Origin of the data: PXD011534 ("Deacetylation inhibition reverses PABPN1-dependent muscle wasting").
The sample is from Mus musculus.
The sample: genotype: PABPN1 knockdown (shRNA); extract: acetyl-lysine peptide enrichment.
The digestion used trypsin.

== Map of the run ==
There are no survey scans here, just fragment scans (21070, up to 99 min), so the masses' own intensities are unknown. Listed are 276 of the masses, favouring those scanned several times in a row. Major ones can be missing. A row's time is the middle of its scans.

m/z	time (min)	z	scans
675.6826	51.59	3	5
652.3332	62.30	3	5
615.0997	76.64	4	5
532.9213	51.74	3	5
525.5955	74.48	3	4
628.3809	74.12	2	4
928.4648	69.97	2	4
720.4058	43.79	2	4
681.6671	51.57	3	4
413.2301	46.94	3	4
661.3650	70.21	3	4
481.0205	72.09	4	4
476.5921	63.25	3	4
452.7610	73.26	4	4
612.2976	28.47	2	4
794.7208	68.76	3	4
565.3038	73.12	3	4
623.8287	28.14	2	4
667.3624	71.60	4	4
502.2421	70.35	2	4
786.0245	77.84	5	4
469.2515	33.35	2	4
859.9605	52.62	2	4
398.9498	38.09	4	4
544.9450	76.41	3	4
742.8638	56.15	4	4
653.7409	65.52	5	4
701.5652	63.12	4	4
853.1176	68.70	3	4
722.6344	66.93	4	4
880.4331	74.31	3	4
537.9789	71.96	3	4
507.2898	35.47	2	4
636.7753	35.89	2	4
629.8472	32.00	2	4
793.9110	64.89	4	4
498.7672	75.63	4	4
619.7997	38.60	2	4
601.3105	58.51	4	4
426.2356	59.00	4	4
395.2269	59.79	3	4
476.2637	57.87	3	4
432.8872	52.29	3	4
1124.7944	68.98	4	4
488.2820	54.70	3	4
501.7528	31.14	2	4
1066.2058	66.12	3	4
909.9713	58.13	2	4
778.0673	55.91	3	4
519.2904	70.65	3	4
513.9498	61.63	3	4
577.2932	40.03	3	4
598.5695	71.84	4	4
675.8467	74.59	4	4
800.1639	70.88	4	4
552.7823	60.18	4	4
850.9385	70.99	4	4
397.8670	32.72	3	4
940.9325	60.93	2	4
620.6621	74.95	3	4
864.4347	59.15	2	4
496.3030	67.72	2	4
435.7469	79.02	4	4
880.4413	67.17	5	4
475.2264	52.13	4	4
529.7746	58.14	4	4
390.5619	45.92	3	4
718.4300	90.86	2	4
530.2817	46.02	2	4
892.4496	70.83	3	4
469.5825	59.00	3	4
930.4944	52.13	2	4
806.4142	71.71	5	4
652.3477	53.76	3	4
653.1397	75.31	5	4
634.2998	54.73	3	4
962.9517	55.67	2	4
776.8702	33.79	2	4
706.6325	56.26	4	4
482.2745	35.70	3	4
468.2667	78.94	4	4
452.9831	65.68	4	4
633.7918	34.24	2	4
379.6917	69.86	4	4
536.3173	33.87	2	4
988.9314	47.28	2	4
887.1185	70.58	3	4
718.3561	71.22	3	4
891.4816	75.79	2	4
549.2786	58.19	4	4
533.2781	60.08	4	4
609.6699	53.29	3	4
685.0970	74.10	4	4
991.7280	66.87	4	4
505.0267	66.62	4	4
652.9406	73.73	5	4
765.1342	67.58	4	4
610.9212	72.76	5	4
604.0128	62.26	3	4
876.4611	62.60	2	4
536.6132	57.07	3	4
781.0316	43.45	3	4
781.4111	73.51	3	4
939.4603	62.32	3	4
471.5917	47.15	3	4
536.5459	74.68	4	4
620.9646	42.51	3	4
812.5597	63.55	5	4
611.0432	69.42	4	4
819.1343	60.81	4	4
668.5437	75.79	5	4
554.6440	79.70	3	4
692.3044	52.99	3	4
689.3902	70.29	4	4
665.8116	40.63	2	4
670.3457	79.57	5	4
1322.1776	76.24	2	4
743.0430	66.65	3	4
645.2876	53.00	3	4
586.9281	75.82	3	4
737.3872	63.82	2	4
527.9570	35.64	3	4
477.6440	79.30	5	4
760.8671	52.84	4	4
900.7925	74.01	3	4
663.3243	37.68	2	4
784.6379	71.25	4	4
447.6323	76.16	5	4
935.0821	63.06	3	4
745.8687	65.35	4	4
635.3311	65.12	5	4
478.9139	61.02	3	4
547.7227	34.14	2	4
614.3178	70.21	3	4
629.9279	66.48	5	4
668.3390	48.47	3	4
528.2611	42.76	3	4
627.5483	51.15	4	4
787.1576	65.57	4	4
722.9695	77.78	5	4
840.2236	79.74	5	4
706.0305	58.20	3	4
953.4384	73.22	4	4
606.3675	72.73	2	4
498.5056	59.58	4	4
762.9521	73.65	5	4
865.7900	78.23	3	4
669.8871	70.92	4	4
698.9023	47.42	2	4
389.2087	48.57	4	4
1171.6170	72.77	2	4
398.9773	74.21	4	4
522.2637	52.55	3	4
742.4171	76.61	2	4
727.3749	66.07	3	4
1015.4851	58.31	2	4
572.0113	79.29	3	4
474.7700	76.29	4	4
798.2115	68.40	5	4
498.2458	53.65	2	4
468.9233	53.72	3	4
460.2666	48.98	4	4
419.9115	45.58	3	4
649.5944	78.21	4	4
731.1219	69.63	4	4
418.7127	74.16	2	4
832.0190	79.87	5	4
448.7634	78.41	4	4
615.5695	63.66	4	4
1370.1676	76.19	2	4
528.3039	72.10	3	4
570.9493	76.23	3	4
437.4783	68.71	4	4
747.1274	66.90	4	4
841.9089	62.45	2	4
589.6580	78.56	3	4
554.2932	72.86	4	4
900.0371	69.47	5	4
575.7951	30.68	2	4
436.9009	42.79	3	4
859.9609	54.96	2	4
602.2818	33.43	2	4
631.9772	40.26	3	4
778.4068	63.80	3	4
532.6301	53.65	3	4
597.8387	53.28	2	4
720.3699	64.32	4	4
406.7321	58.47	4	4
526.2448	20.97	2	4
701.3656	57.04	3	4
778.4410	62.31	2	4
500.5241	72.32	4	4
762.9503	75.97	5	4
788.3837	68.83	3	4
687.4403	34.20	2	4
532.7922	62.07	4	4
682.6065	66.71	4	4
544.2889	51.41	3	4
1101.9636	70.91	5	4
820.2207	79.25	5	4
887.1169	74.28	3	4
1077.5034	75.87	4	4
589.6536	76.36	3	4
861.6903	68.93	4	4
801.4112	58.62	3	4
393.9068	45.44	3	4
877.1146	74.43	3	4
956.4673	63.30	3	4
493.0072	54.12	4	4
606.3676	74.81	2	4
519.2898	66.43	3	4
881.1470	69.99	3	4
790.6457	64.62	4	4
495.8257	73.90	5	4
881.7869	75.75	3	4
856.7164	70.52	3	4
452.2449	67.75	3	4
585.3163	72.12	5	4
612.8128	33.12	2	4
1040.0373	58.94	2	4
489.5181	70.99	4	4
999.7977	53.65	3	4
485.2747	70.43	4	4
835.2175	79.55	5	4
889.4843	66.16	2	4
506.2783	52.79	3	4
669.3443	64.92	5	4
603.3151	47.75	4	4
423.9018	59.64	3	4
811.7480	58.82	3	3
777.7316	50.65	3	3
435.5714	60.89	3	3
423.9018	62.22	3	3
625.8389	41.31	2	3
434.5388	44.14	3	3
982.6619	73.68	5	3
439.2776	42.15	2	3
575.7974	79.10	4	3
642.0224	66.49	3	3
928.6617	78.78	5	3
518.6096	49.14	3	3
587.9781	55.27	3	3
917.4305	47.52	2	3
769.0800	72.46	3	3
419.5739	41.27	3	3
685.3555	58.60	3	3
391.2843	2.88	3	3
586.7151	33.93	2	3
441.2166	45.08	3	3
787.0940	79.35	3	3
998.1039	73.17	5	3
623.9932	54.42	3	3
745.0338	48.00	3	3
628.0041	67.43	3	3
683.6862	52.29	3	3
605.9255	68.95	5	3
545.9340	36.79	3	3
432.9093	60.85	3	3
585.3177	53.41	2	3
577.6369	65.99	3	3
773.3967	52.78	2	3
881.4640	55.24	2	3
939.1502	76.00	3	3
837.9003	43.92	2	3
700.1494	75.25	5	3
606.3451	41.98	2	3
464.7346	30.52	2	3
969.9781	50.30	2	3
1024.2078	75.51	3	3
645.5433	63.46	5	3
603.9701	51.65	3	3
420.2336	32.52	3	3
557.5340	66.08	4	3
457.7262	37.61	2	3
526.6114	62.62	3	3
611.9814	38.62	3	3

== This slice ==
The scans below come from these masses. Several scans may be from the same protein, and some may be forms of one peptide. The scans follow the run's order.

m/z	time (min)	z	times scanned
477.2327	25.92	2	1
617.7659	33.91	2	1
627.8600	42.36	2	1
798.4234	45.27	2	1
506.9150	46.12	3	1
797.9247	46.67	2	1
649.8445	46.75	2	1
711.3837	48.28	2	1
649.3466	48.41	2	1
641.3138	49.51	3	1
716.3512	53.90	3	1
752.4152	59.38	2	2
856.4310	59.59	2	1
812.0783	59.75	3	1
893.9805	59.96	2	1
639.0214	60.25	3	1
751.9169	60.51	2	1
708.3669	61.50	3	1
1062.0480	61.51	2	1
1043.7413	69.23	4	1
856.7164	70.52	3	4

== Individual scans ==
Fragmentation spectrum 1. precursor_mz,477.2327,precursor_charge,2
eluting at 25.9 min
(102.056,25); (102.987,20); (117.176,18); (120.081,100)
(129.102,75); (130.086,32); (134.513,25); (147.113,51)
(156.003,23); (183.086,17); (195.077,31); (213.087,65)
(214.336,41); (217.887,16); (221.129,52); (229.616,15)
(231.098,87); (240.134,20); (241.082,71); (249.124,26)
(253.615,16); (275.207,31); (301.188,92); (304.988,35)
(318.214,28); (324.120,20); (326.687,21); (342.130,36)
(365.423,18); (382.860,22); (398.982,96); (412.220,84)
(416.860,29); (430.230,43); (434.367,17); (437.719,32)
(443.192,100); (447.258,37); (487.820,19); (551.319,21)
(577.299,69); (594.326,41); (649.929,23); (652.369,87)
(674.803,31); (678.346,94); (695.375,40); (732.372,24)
Plausible peptides:
1. EETFEK[Carbamyl]K, fairly confident, 90%
Source protein: Myomesin-1 (Myom1, Q62234)
Annotation: 120.081 imm F | 678.346 y5-NH3 | 301.188 y2-NH3 | 231.098 a2 | 129.102 y1-H2O | 241.082 b2-H2O | 577.299 y4-NH3 | 221.129 internal-TF-CO | 147.113 y1 | 430.230 y3-NH3 | 594.326 y4 | 695.375 y5 | 447.258 y3 | 342.130 b3-H2O | 130.086 y1-NH3 | 318.214 y2 | 249.124 internal-TF | 102.056 a1

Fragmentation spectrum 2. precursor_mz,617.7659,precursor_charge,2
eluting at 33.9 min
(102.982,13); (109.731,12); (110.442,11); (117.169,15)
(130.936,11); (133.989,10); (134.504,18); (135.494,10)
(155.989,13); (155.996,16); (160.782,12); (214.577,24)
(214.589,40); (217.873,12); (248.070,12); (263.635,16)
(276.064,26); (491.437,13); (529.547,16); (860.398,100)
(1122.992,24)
Plausible peptides:
1. C[Carbamidomethyl]DVGAENWQR, tentative, 60%
Source protein: Myomesin-1 (Myom1, Q62234), if the peptide is right
Annotation: 860.398 y7 | 276.064 b2 | 248.070 a2

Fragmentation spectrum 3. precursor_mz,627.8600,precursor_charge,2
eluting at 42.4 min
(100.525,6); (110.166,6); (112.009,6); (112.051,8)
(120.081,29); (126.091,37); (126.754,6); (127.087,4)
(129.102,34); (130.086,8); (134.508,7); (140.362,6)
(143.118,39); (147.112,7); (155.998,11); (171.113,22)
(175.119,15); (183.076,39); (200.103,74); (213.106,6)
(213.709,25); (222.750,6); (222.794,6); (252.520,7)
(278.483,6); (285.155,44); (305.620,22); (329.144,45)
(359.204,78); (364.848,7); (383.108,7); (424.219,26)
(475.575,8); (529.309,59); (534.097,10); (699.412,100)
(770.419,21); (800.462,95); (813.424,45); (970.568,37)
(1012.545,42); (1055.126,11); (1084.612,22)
Plausible peptides:
1. AVNK[Acetyl]TGIGLPSR, confident, 99%
Source protein: Myomesin-1 (Myom1, Q62234)
Annotation: 699.412 y7 | 800.462 y8 | 359.204 y3 | 529.309 y5 | 285.155 b3 | 143.118 a2 | 126.091 imm K(ac)-NH3 | 970.568 y9 | 171.113 b2 | 1084.612 y10 | 175.119 y1

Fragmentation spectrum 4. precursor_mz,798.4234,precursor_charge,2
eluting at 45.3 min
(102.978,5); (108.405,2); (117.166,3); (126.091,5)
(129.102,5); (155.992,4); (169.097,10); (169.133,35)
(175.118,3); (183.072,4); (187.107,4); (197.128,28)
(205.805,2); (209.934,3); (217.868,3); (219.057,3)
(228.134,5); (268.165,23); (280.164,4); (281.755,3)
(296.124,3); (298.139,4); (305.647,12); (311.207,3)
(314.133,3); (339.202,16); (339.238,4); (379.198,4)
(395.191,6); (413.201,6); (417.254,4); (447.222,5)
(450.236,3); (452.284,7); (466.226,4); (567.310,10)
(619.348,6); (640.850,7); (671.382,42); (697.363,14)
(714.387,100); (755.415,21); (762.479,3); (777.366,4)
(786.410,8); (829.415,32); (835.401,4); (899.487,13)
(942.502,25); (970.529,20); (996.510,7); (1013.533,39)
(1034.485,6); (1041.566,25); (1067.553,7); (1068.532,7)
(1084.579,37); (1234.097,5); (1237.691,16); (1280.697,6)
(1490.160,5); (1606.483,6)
Plausible peptides:
1. VSEPVAALDPAEK[Carbamyl]AR, fairly confident, 90%
Source protein: Myomesin-1 (Myom1, Q62234)
Annotation: 714.387 y6 | 1013.533 y9 | 1084.579 y10 | 169.133 internal-PV-CO | 829.415 y7 | 197.128 internal-PV | 942.502 y8 | 268.165 internal-PVA | 339.202 internal-PVAA | 697.363 y6-NH3 | 169.097 b2-H2O | 567.310 internal-PVAALD | 452.284 internal-PVAAL | 640.850 y12²⁺ | 996.510 y9-NH3 | 1067.553 y10-NH3 | 1280.697 y12 | 395.191 b4-H2O | 413.201 b4 | 298.139 b3-H2O | 417.254 y3 | 187.107 b2 | 175.118 y1 | 314.133 internal-SEP | 296.124 internal-SEP-H2O

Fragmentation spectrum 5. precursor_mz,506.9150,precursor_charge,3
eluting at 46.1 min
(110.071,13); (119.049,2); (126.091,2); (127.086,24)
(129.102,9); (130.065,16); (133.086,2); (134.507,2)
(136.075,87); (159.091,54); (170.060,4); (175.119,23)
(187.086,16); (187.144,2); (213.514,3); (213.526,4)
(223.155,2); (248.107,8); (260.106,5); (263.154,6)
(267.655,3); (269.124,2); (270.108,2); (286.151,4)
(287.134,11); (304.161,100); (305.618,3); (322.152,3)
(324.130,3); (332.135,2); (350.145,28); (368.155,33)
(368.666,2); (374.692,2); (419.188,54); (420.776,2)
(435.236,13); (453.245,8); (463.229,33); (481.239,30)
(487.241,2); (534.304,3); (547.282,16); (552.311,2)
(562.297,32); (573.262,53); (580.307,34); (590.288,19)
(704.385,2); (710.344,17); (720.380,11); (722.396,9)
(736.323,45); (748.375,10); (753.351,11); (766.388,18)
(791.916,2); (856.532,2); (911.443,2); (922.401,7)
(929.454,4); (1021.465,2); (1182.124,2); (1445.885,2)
Plausible peptides:
1. ETHIVWYK[Acetyl]DER isolated at M+1, confident, 99%
Source protein: Myomesin-1 (Myom1, Q62234)
Annotation: 304.161 y2 | 136.075 imm Y | 419.188 y3 | 159.091 imm W | 580.307 b5 | 463.229 b4-H2O | 368.155 b3 | 562.297 b5-H2O | 481.239 b4 | 350.145 b3-H2O | 175.119 y1 | 766.388 b6 | 110.071 imm H | 287.134 y2-NH3 | 748.375 b6-H2O | 453.245 a4 | 286.151 y2-H2O | 929.454 b7 | 374.692 b6-H2O²⁺ | 911.443 b7-H2O | 126.091 imm K(ac)-NH3 | 552.311 a5

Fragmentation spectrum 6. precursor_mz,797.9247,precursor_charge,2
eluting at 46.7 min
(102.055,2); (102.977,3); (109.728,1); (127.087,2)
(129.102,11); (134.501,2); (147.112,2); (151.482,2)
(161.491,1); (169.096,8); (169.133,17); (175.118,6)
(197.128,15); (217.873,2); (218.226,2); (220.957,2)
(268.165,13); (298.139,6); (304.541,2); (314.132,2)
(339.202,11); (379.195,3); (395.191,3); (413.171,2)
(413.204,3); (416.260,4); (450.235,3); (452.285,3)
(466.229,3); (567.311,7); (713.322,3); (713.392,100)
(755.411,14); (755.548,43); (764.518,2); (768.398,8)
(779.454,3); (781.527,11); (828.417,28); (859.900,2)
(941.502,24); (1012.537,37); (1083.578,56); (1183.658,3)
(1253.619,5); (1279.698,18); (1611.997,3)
Compared with scan 4, this peptide measures about 1.00 Da lighter. The peaks in common include scan 4's b4 and y1. Moved by the same mass: that scan's y3 to 416.260, y6 to 713.392, y7 to 828.417, y8 to 941.502, y9 to 1012.537.
Plausible peptides:
1. VSEPVAALDPAEK[Acetyl]AR, confident, 99%
Source protein: Myomesin-1 (Myom1, Q62234)
Annotation: 713.392 y6 | 1083.578 y10 | 1012.537 y9 | 828.417 y7 | 941.502 y8 | 1279.698 y12 | 169.133 internal-PV-CO | 197.128 internal-PV | 268.165 internal-PVA | 339.202 internal-PVAA | 169.096 b2-H2O | 567.311 internal-PVAALD | 298.139 b3-H2O | 175.118 y1 | 416.260 y3 | 452.285 internal-PVAAL | 413.204 b4 | 395.191 b4-H2O | 102.055 imm E | 314.132 internal-SEP

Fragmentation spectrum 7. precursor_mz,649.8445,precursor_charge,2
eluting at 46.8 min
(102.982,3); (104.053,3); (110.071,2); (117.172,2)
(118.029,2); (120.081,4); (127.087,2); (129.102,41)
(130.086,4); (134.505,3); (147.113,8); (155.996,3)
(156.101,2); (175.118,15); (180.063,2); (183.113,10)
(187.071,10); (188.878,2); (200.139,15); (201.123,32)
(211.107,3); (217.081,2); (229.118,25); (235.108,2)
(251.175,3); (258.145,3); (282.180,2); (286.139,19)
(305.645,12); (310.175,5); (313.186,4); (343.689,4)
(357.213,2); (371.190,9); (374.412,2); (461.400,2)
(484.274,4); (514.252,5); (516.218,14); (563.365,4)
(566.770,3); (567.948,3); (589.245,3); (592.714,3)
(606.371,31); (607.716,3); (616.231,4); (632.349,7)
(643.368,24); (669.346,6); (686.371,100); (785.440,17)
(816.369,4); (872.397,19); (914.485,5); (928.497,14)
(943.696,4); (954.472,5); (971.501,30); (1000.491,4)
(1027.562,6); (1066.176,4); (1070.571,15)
Plausible peptides:
1. EVVGEVPGK[Carbamyl]WR, fairly confident, 90%
Source protein: Myomesin-1 (Myom1, Q62234)
Annotation: 686.371 y5 | 201.123 a2 | 971.501 y8 | 229.118 b2 | 286.139 internal-VGE | 785.440 y6 | 1070.571 y9 | 175.118 y1 | 187.071 internal-GE | 669.346 y5-NH3 | 514.252 b5 | 310.175 b3-H2O | 954.472 y8-NH3 | 914.485 y7 | 343.689 y5²⁺ | 211.107 b2-H2O

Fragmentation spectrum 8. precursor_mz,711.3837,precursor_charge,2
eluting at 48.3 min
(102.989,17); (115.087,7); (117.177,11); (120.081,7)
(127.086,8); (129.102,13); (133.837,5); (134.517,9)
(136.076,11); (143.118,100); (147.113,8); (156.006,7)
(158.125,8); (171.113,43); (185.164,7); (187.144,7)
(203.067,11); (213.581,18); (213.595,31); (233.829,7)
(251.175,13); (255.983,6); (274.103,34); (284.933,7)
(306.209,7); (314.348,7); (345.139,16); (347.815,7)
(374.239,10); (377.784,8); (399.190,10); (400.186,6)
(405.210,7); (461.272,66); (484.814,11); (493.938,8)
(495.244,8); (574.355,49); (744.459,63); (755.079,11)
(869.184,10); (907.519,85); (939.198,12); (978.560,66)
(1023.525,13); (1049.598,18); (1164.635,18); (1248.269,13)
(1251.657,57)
Plausible peptides:
1. AVSDAAYK[Acetyl]ISNLK, confident, 99%
Source protein: Myomesin-1 (Myom1, Q62234)
Annotation: 143.118 a2 | 907.519 y7 | 978.560 y8 | 461.272 y4 | 744.459 y6 | 1251.657 y11 | 574.355 y5 | 171.113 b2 | 274.103 internal-SDA | 1049.598 y9 | 345.139 internal-SDAA | 129.102 y1-H2O | 203.067 internal-SD | 136.076 imm Y | 374.239 y3 | 147.113 y1 | 405.210 internal-AYK[Acetyl]

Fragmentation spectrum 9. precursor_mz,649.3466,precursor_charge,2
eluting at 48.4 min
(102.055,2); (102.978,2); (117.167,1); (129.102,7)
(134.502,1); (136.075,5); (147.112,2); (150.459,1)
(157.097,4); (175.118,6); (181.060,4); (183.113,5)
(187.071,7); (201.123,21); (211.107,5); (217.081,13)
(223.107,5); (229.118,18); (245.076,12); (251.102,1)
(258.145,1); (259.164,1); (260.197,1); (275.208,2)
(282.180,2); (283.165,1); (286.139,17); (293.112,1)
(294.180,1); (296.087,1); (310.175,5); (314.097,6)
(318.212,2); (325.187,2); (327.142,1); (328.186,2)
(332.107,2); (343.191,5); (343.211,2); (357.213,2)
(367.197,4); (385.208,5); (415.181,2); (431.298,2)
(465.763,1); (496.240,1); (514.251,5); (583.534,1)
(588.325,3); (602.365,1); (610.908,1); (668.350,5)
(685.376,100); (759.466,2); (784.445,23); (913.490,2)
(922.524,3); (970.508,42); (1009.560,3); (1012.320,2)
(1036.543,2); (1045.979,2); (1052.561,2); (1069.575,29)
Relative to scan 7, the neutral mass is about 1.00 Da lighter. Shared peaks include that scan's b2, b5 and y1. Shifted by that mass, divided by the ion's charge: scan 7's y5 to 685.376, y5²⁺ to 343.191, y6 to 784.445, y7 to 913.490, y8 to 970.508.
Plausible peptides:
1. EVVGEVPGK[Acetyl]WR, confident, 99%
Source protein: Myomesin-1 (Myom1, Q62234)
Annotation: 685.376 y5 | 970.508 y8 | 1069.575 y9 | 784.445 y6 | 201.123 a2 | 229.118 b2 | 286.139 internal-VGE | 129.102 internal-VG-CO | 187.071 internal-GE | 175.118 y1 | 211.107 b2-H2O | 343.191 y5²⁺ | 385.208 b4 | 668.350 y5-NH3 | 310.175 b3-H2O | 514.251 b5 | 367.197 b4-H2O | 157.097 internal-VG | 588.325 y4 | 913.490 y7 | 102.055 a1 | 325.187 internal-PGK[Acetyl] | 357.213 a4 | 328.186 b3 | 496.240 b5-H2O

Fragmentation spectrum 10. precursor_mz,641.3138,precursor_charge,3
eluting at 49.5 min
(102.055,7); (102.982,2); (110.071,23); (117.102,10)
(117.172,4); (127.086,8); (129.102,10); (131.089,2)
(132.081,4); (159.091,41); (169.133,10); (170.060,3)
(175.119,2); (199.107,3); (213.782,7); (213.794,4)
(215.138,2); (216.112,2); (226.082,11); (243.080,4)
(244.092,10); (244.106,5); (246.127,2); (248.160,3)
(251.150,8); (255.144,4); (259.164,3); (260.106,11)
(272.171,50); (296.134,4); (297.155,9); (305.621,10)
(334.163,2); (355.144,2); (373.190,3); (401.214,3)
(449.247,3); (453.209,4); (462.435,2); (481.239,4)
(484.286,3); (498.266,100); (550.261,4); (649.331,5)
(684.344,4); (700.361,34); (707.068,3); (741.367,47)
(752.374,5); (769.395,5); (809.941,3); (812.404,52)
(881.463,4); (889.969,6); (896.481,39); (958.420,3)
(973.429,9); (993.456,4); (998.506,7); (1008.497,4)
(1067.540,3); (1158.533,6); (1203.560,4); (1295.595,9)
Plausible peptides:
1. ENVK[Acetyl]LHC[Carbamidomethyl]SVAGWPEPR isolated at M+1, confident, 98%
Source protein: Myomesin-1 (Myom1, Q62234)
Annotation: 498.266 y4 | 812.404 y7 | 272.171 y2 | 741.367 y6 | 159.091 imm W | 110.071 imm H | 226.082 b2-H2O | 244.092 b2 | 1295.595 y11 | 251.150 internal-LH | 102.055 a1 | 998.506 y9 | 1158.533 y10 | 244.106 internal-GW | 684.344 y5 | 255.144 y2-NH3 | 481.239 y4-NH3 | 401.214 y3 | 216.112 internal-GW-CO | 175.119 y1 | 334.163 y5-NH3²⁺

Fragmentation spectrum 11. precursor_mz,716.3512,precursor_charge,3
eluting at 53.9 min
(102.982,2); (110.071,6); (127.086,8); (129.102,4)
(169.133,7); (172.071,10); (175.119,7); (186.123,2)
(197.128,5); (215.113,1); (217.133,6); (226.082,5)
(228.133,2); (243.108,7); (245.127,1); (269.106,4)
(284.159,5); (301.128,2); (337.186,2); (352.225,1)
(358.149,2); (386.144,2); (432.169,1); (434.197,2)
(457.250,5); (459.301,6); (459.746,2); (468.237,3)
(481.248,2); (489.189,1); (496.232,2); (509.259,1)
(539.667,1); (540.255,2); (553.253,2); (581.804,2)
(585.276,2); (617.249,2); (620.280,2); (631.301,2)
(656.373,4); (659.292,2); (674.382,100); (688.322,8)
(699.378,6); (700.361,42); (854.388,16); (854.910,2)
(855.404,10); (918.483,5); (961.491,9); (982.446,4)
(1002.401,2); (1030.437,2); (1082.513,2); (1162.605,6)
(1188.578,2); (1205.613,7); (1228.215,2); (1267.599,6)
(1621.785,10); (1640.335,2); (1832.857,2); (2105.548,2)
Plausible peptides:
1. NGAPVSPSK[Acetyl]WVQPHWSGDR, confident, 99%
Source protein: Myomesin-1 (Myom1, Q62234)
Annotation: 854.388 y7 | 172.071 b2 | 1621.785 y13 | 175.119 y1 | 243.108 b3 | 110.071 imm H | 1267.599 y10 | 226.082 b3-NH3 | 284.159 internal-PVS | 982.446 y8 | 854.910 y14²⁺ | 620.280 y5 | 434.197 y4 | 215.113 a3

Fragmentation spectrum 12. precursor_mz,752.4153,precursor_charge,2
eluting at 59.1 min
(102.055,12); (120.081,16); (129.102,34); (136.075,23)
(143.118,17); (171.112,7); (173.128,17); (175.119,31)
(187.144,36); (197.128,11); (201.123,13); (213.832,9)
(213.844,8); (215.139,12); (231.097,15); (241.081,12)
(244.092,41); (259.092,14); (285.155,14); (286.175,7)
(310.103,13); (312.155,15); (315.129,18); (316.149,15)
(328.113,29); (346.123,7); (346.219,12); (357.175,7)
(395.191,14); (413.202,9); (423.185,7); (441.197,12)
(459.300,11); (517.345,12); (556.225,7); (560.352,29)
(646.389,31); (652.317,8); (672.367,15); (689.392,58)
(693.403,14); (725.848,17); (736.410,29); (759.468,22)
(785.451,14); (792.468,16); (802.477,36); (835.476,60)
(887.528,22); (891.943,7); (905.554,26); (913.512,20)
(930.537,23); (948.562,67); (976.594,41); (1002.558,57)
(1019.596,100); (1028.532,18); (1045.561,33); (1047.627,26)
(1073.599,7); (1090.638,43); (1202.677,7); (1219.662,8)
Plausible peptides:
1. GLNEAAIVNK[Carbamyl]YLR, fairly confident, 85%
Source protein: Myomesin-1 (Myom1, Q62234)
Annotation: 1019.596 y8 | 948.562 y7 | 835.476 y6 | 1090.638 y9 | 175.119 y1 | 736.410 y5 | 136.075 imm Y | 315.129 internal-NEA | 143.118 a2 | 285.155 b3 | 102.055 imm E | 1073.599 y9-NH3 | 357.175 internal-LNE | 171.112 b2

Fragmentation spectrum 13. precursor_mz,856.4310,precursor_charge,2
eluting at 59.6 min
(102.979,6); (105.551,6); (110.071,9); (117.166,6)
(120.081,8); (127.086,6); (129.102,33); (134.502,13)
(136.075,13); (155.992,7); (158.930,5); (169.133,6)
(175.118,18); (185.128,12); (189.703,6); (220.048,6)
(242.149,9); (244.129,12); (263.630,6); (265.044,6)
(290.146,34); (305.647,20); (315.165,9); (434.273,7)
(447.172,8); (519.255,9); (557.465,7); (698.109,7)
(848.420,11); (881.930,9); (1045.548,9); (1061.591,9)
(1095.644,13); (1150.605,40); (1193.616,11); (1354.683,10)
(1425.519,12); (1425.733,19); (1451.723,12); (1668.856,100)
Plausible peptides:
1. KDAGFYEVILK[Acetyl]DDR isolated at M+1, leaning, 65%
Source protein: Myomesin-1 (Myom1, Q62234), if the peptide is right
Annotation: 290.146 y2 | 175.118 y1 | 136.075 imm Y | 244.129 b2 | 519.255 b5 | 315.165 b3 | 120.081 imm F

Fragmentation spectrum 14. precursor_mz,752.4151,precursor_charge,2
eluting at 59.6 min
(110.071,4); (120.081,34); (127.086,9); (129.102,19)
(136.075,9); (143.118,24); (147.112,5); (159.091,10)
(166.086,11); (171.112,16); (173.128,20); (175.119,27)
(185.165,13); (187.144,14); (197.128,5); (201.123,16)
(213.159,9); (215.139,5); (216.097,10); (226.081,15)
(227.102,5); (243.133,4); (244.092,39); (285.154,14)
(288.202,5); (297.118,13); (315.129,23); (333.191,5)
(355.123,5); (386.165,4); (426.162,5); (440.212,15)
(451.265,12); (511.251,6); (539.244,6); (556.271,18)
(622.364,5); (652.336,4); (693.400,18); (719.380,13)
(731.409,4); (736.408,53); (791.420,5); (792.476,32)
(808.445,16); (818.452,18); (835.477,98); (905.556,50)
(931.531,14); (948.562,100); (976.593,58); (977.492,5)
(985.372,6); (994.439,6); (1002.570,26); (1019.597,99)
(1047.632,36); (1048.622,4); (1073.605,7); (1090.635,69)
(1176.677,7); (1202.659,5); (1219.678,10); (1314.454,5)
Same precursor as scan 12 and at about the same time. Shared peaks include scan 12's b2, b3, y1, y5, y6, y7, y8 and y9.
Plausible peptides:
1. GLNEAAIVNK[Carbamyl]YLR, fairly confident, 90%
Source protein: Myomesin-1 (Myom1, Q62234)
Annotation: 948.562 y7 | 1019.597 y8 | 835.477 y6 | 1090.635 y9 | 736.408 y5 | 244.092 internal-NE | 175.119 y1 | 1002.570 y8-NH3 | 143.118 a2 | 315.129 internal-NEA | 818.452 y6-NH3 | 556.271 b6 | 171.112 b2 | 226.081 internal-NE-H2O | 285.154 b3 | 931.531 y7-NH3 | 297.118 internal-NEA-H2O | 185.165 internal-IV-CO | 719.380 y5-NH3 | 451.265 y3 | 216.097 internal-NE-CO | 1219.678 y10 | 213.159 internal-IV | 136.075 imm Y | 1073.605 y9-NH3 | 539.244 b6-NH3 | 1202.659 y10-NH3 | 622.364 y4 | 288.202 y2 | 386.165 internal-NEAA

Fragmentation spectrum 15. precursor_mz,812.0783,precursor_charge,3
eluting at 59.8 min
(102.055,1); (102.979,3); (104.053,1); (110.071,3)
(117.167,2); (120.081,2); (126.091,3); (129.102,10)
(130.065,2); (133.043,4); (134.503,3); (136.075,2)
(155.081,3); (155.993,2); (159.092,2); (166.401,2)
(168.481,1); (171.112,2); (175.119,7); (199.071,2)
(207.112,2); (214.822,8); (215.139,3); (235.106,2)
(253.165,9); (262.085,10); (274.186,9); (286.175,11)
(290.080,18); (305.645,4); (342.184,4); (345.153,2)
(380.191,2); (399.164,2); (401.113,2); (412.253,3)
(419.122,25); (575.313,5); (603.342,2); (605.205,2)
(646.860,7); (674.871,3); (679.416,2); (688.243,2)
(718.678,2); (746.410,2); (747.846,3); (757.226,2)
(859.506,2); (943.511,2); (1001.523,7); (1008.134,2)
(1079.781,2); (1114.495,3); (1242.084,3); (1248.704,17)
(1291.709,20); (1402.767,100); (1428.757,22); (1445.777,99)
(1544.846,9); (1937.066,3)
Plausible peptides:
1. C[Carbamidomethyl]EEWTIAVPGPPHSVK[Carbamyl]LSEVR, leaning, 75%
Source protein: Myomesin-1 (Myom1, Q62234), if the peptide is right
Annotation: 1445.777 y13 | 419.122 b3 | 1428.757 y13-NH3 | 1291.709 y11 | 290.080 b2 | 286.175 internal-TIA | 262.085 a2 | 274.186 y2 | 1544.846 y14 | 175.119 y1 | 133.043 a1 | 674.871 y12²⁺ | 110.071 imm H | 215.139 internal-TI | 155.081 internal-PG | 605.205 b4 | 603.342 y5 | 688.243 b5-H2O | 943.511 y8-NH3 | 401.113 b3-H2O | 159.092 imm W | 171.112 internal-AV | 102.055 imm E

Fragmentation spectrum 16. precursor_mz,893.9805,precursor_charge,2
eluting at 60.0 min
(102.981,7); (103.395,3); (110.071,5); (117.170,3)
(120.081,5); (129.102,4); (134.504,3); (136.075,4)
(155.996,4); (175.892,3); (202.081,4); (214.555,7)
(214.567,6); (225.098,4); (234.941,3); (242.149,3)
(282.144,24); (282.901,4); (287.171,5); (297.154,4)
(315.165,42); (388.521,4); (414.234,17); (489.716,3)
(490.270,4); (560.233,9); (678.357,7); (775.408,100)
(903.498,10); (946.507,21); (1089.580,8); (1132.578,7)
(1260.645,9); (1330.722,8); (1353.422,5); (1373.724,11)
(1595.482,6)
Plausible peptides:
1. NSLVLQWK[Carbamyl]PPVYSGR, fairly confident, 90%
Source protein: Myomesin-1 (Myom1, Q62234)
Annotation: 775.408 y7 | 315.165 b3 | 946.507 y8 | 414.234 b4 | 1373.724 y11 | 1260.645 y10 | 1132.578 y9 | 678.357 y6 | 287.171 a3 | 297.154 b3-H2O | 202.081 b2 | 136.075 imm Y | 242.149 internal-LQ

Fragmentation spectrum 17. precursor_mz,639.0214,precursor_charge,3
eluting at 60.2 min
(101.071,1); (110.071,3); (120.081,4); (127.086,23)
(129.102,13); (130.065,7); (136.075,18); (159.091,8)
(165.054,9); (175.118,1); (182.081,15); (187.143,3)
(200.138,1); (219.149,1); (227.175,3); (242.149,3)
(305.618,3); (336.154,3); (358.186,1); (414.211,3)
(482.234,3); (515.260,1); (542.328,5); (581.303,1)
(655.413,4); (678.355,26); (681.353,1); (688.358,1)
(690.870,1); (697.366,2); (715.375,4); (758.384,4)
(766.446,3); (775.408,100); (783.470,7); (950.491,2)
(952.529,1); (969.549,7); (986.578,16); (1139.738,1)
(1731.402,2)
Plausible peptides:
1. KNSLVLQWK[Acetyl]PPVYSGR isolated at M+1, confident, 99%
Source protein: Myomesin-1 (Myom1, Q62234)
Annotation: 775.408 y7 | 678.355 y6 | 136.075 imm Y | 159.091 imm W | 969.549 b8 | 783.470 b7 | 542.328 b5 | 758.384 y7-NH3 | 655.413 b6 | 482.234 y4 | 766.446 b7-NH3 | 242.149 internal-LQ | 581.303 y5 | 952.529 b8-NH3 | 101.071 imm Q | 175.118 y1

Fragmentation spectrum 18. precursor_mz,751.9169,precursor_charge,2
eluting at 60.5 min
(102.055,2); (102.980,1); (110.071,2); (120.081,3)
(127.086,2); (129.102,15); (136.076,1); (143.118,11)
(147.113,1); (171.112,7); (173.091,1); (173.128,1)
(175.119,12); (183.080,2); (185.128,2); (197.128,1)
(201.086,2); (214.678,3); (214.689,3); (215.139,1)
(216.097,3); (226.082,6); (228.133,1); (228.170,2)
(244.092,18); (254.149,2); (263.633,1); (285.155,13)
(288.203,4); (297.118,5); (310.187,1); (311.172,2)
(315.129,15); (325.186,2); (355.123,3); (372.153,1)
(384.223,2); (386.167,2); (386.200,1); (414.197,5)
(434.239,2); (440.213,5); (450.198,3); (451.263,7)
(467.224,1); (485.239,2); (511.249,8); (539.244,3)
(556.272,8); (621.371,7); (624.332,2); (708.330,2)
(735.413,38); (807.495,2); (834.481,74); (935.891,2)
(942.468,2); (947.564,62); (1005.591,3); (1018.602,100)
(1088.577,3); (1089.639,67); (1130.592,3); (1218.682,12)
Against scan 14, this peptide measures about 1.00 Da lighter. The peaks in common include that scan's b2, b3, b6, y1, y2 and y3. Moved by the same mass: that scan's y4 to 621.371, y5 to 735.413, y6 to 834.481, y7 to 947.564, y8 to 1018.602.
Plausible peptides:
1. GLNEAAIVNK[Acetyl]YLR, confident, 99%
Source protein: Myomesin-1 (Myom1, Q62234)
Annotation: 1018.602 y8 | 834.481 y6 | 1089.639 y9 | 947.564 y7 | 735.413 y5 | 244.092 internal-NE | 315.129 internal-NEA | 285.155 b3 | 1218.682 y10 | 175.119 y1 | 143.118 a2 | 556.272 b6 | 451.263 y3 | 621.371 y4 | 171.112 b2 | 226.082 internal-NE-H2O | 414.197 b4 | 297.118 internal-NEA-H2O | 288.203 y2 | 539.244 b6-NH3 | 216.097 internal-NE-CO | 201.086 internal-EA | 386.167 internal-NEAA | 384.223 internal-VNK[Acetyl] | 434.239 y3-NH3 | 185.128 internal-AI | 102.055 imm E | 485.239 b5 | 467.224 b5-H2O | 228.133 internal-LN | 136.076 imm Y | 386.200 a4 | 173.091 internal-EA-CO

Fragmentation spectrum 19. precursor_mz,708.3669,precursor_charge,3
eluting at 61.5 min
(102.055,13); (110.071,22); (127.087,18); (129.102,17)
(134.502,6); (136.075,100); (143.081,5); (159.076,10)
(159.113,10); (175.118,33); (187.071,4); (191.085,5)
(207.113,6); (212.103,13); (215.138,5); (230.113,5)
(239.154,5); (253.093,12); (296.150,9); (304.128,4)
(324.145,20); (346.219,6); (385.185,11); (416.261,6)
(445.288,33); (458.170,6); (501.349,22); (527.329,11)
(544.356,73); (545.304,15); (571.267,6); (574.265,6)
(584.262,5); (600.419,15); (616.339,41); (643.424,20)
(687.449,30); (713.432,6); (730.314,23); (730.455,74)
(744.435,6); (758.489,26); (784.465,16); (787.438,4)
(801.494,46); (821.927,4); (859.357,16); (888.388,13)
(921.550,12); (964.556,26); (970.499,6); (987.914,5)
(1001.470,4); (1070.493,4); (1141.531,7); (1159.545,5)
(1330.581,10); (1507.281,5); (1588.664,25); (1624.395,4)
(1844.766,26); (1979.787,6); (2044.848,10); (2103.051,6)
Plausible peptides:
1. ASAMNVQGELSAYASVVVK[Carbamyl]R, fairly confident, 90%
Source protein: Myomesin-1 (Myom1, Q62234)
Annotation: 136.075 imm Y | 730.455 y6 | 544.356 y4 | 801.494 y7 | 175.118 y1 | 445.288 y3 | 964.556 y8 | 643.424 y5 | 784.465 y7-NH3 | 212.103 b3-H2O | 888.388 b9 | 102.055 imm E | 527.329 y4-NH3 | 159.076 b2 | 1141.531 b12-H2O | 574.265 b6 | 458.170 b5-NH3 | 346.219 y2 | 713.432 y6-NH3 | 230.113 b3 | 1159.545 b12 | 1070.493 b11-H2O | 187.071 internal-GE | 1001.470 b10

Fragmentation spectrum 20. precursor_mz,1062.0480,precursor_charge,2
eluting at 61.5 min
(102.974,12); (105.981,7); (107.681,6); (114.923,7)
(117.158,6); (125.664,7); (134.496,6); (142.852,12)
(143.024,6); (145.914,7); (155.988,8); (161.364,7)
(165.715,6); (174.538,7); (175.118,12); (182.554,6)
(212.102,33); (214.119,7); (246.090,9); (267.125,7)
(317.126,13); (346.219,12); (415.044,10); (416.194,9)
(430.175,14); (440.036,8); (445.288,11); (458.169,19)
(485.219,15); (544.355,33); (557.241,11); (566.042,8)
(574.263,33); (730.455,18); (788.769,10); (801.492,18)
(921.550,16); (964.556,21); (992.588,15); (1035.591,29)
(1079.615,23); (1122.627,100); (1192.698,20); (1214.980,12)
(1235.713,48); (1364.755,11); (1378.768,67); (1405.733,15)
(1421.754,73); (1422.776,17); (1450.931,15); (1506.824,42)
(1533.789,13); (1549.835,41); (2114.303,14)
Same neutral mass as scan 19, at another charge and at about the same time. The peaks in common include scan 19's b6, y1, y2, y3, y4, y6, y7 and y8.
Plausible peptides:
1. ASAMNVQGELSAYASVVVK[Carbamyl]R, fairly confident, 90%
Source protein: Myomesin-1 (Myom1, Q62234)
Annotation: 1122.627 y10 | 1235.713 y11 | 1549.835 y14 | 544.355 y4 | 212.102 b3-H2O | 574.263 b6 | 1035.591 y9 | 964.556 y8 | 458.169 b5-NH3 | 730.455 y6 | 801.492 y7 | 317.126 internal-AMN | 175.118 y1 | 346.219 y2 | 1364.755 y12 | 557.241 b6-NH3 | 445.288 y3 | 246.090 internal-MN | 416.194 internal-AMNV | 214.119 internal-NV

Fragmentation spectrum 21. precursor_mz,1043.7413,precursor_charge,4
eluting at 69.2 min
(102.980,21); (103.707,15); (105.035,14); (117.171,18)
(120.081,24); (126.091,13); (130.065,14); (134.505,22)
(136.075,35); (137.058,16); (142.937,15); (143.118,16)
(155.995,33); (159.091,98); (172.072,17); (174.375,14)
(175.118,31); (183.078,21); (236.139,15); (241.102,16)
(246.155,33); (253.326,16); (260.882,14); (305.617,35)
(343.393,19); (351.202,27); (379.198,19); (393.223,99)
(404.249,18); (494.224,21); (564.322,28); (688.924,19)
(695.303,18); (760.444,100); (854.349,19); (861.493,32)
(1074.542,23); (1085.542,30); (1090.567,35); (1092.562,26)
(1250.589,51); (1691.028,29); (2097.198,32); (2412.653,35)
Plausible peptides:
1. QPAVDGGSPILGYFIDKC[Carbamidomethyl]EVGTDTWSQC[Carbamidomethyl]NDTPVK[Carbamyl]FAR, tentative, 40%
Source protein: Myomesin-1 (Myom1, Q62234), if the peptide is right
Annotation: 760.444 y6 | 393.223 y3 | 159.091 imm W | 1250.589 y10 | 136.075 imm Y | 1090.567 y9 | 246.155 y2 | 861.493 y7 | 175.118 y1 | 564.322 y4 | 1092.562 b12 | 120.081 imm F | 494.224 b5-NH3 | 379.198 b4-NH3 | 695.303 b8-NH3

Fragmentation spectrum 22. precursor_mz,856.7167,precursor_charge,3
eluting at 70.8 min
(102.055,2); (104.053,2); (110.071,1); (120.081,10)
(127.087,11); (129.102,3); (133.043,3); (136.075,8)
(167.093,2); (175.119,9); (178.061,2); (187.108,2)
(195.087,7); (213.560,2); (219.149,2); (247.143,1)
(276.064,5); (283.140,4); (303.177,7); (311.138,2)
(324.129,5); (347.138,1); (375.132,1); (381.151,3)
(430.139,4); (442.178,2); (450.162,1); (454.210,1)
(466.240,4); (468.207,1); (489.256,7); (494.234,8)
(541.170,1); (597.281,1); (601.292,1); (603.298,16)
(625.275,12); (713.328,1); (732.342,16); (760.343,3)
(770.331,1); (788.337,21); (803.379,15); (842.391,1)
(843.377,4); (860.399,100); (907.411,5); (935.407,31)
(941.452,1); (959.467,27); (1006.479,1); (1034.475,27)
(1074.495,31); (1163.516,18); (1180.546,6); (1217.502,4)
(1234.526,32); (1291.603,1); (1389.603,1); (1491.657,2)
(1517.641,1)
Plausible peptides:
1. GHEGIMYFVEK[Acetyl]C[Carbamidomethyl]DVGAENWQR isolated at M+1, confident, 99%
Source protein: Myomesin-1 (Myom1, Q62234)
Annotation: 860.399 y7 | 1234.526 y10 | 935.407 b8 | 1074.495 y9 | 959.467 y8 | 1034.475 b9 | 788.337 b7 | 1163.516 b10 | 603.298 y4 | 732.342 y5 | 803.379 y6 | 625.275 b6 | 120.081 imm F | 175.119 y1 | 136.075 imm Y | 494.234 b5 | 489.256 y3 | 195.087 b2 | 303.177 y2 | 324.129 b3 | 907.411 a8 | 276.064 internal-C[Carbamidomethyl]D | 843.377 y7-NH3 | 466.240 a5 | 1217.502 y10-NH3 | 381.151 b4 | 133.043 imm C(cam) | 760.343 a7 | 102.055 imm E | 311.138 internal-YF | 442.178 internal-MYF | 104.053 imm M | 219.149 internal-FV-CO | 167.093 a2 | 468.207 b8²⁺ | 1006.479 a9 | 375.132 internal-C[Carbamidomethyl]DV | 770.331 b7-H2O | 597.281 a6 | 842.391 y7-H2O | 941.452 y8-H2O | 110.071 imm H | 247.143 internal-FV

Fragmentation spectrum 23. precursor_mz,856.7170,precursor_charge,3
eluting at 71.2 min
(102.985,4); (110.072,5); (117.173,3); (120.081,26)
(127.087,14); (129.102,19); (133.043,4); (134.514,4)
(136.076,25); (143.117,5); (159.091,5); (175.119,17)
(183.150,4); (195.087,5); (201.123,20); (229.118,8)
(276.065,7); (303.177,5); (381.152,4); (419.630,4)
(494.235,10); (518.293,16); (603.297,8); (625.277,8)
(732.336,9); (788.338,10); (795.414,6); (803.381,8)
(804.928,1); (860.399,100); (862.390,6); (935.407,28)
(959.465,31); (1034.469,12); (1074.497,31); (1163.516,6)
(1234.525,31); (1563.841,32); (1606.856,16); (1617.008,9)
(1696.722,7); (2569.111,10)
Plausible peptides:
1. GHEGIMYFVEK[Acetyl]C[Carbamidomethyl]DVGAENWQR isolated at M+1, confident, 99%
Source protein: Myomesin-1 (Myom1, Q62234)
Annotation: 860.399 y7 | 959.465 y8 | 1074.497 y9 | 1234.525 y10 | 935.407 b8 | 120.081 imm F | 136.076 imm Y | 201.123 internal-VE-CO | 175.119 y1 | 1034.469 b9 | 494.235 b5 | 788.338 b7 | 732.336 y5 | 803.381 y6 | 625.277 b6 | 603.297 y4 | 229.118 internal-VE | 276.065 internal-C[Carbamidomethyl]D | 1163.516 b10 | 195.087 b2 | 303.177 y2 | 159.091 imm W | 143.117 imm K(ac) | 110.072 imm H | 381.152 b4 | 133.043 imm C(cam)

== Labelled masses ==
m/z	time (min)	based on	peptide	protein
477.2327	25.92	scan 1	EETFEK[Carbamyl]K	Myom1
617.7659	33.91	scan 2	C[Carbamidomethyl]DVGAENWQR (uncertain)	Myom1, if the peptide is right
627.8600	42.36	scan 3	AVNK[Acetyl]TGIGLPSR	Myom1
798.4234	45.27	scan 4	VSEPVAALDPAEK[Carbamyl]AR	Myom1
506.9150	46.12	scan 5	ETHIVWYK[Acetyl]DER isolated at M+1	Myom1
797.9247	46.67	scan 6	VSEPVAALDPAEK[Acetyl]AR	Myom1
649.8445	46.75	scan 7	EVVGEVPGK[Carbamyl]WR	Myom1
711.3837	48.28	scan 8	AVSDAAYK[Acetyl]ISNLK	Myom1
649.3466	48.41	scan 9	EVVGEVPGK[Acetyl]WR	Myom1
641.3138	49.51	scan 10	ENVK[Acetyl]LHC[Carbamidomethyl]SVAGWPEPR isolated at M+1	Myom1
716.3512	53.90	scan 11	NGAPVSPSK[Acetyl]WVQPHWSGDR	Myom1
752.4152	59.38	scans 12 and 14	GLNEAAIVNK[Carbamyl]YLR	Myom1
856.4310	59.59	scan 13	KDAGFYEVILK[Acetyl]DDR isolated at M+1 (uncertain)	Myom1, if the peptide is right
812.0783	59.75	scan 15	C[Carbamidomethyl]EEWTIAVPGPPHSVK[Carbamyl]LSEVR (uncertain)	Myom1, if the peptide is right
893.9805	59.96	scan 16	NSLVLQWK[Carbamyl]PPVYSGR	Myom1
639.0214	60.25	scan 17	KNSLVLQWK[Acetyl]PPVYSGR isolated at M+1	Myom1
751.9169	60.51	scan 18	GLNEAAIVNK[Acetyl]YLR	Myom1
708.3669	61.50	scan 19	ASAMNVQGELSAYASVVVK[Carbamyl]R	Myom1
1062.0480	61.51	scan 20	ASAMNVQGELSAYASVVVK[Carbamyl]R	Myom1
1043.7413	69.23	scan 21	QPAVDGGSPILGYFIDKC[Carbamidomethyl]EVGTDTWSQC[Carbamidomethyl]NDTPVK[Carbamyl]FAR (only a guess)	Myom1, if the peptide is right
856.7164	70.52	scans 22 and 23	GHEGIMYFVEK[Acetyl]C[Carbamidomethyl]DVGAENWQR isolated at M+1	Myom1

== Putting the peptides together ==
- Scans 1, 3, 4, 5, 6, 7, 8, 9, 10, 11, 12, 14, 16, 17, 18, 19, 20, 22 and 23: 13 peptides of Myomesin-1 (Myom1, Q62234). These scans cover residues 214-220, 273-288, 333-352, 426-444, 566-592, 645-665, 956-966, 972-984, 1034-1049, 1071-1083 and 1368-1378 of its 1667 residues. Scans 2, 13, 15 and 21 may belong here too.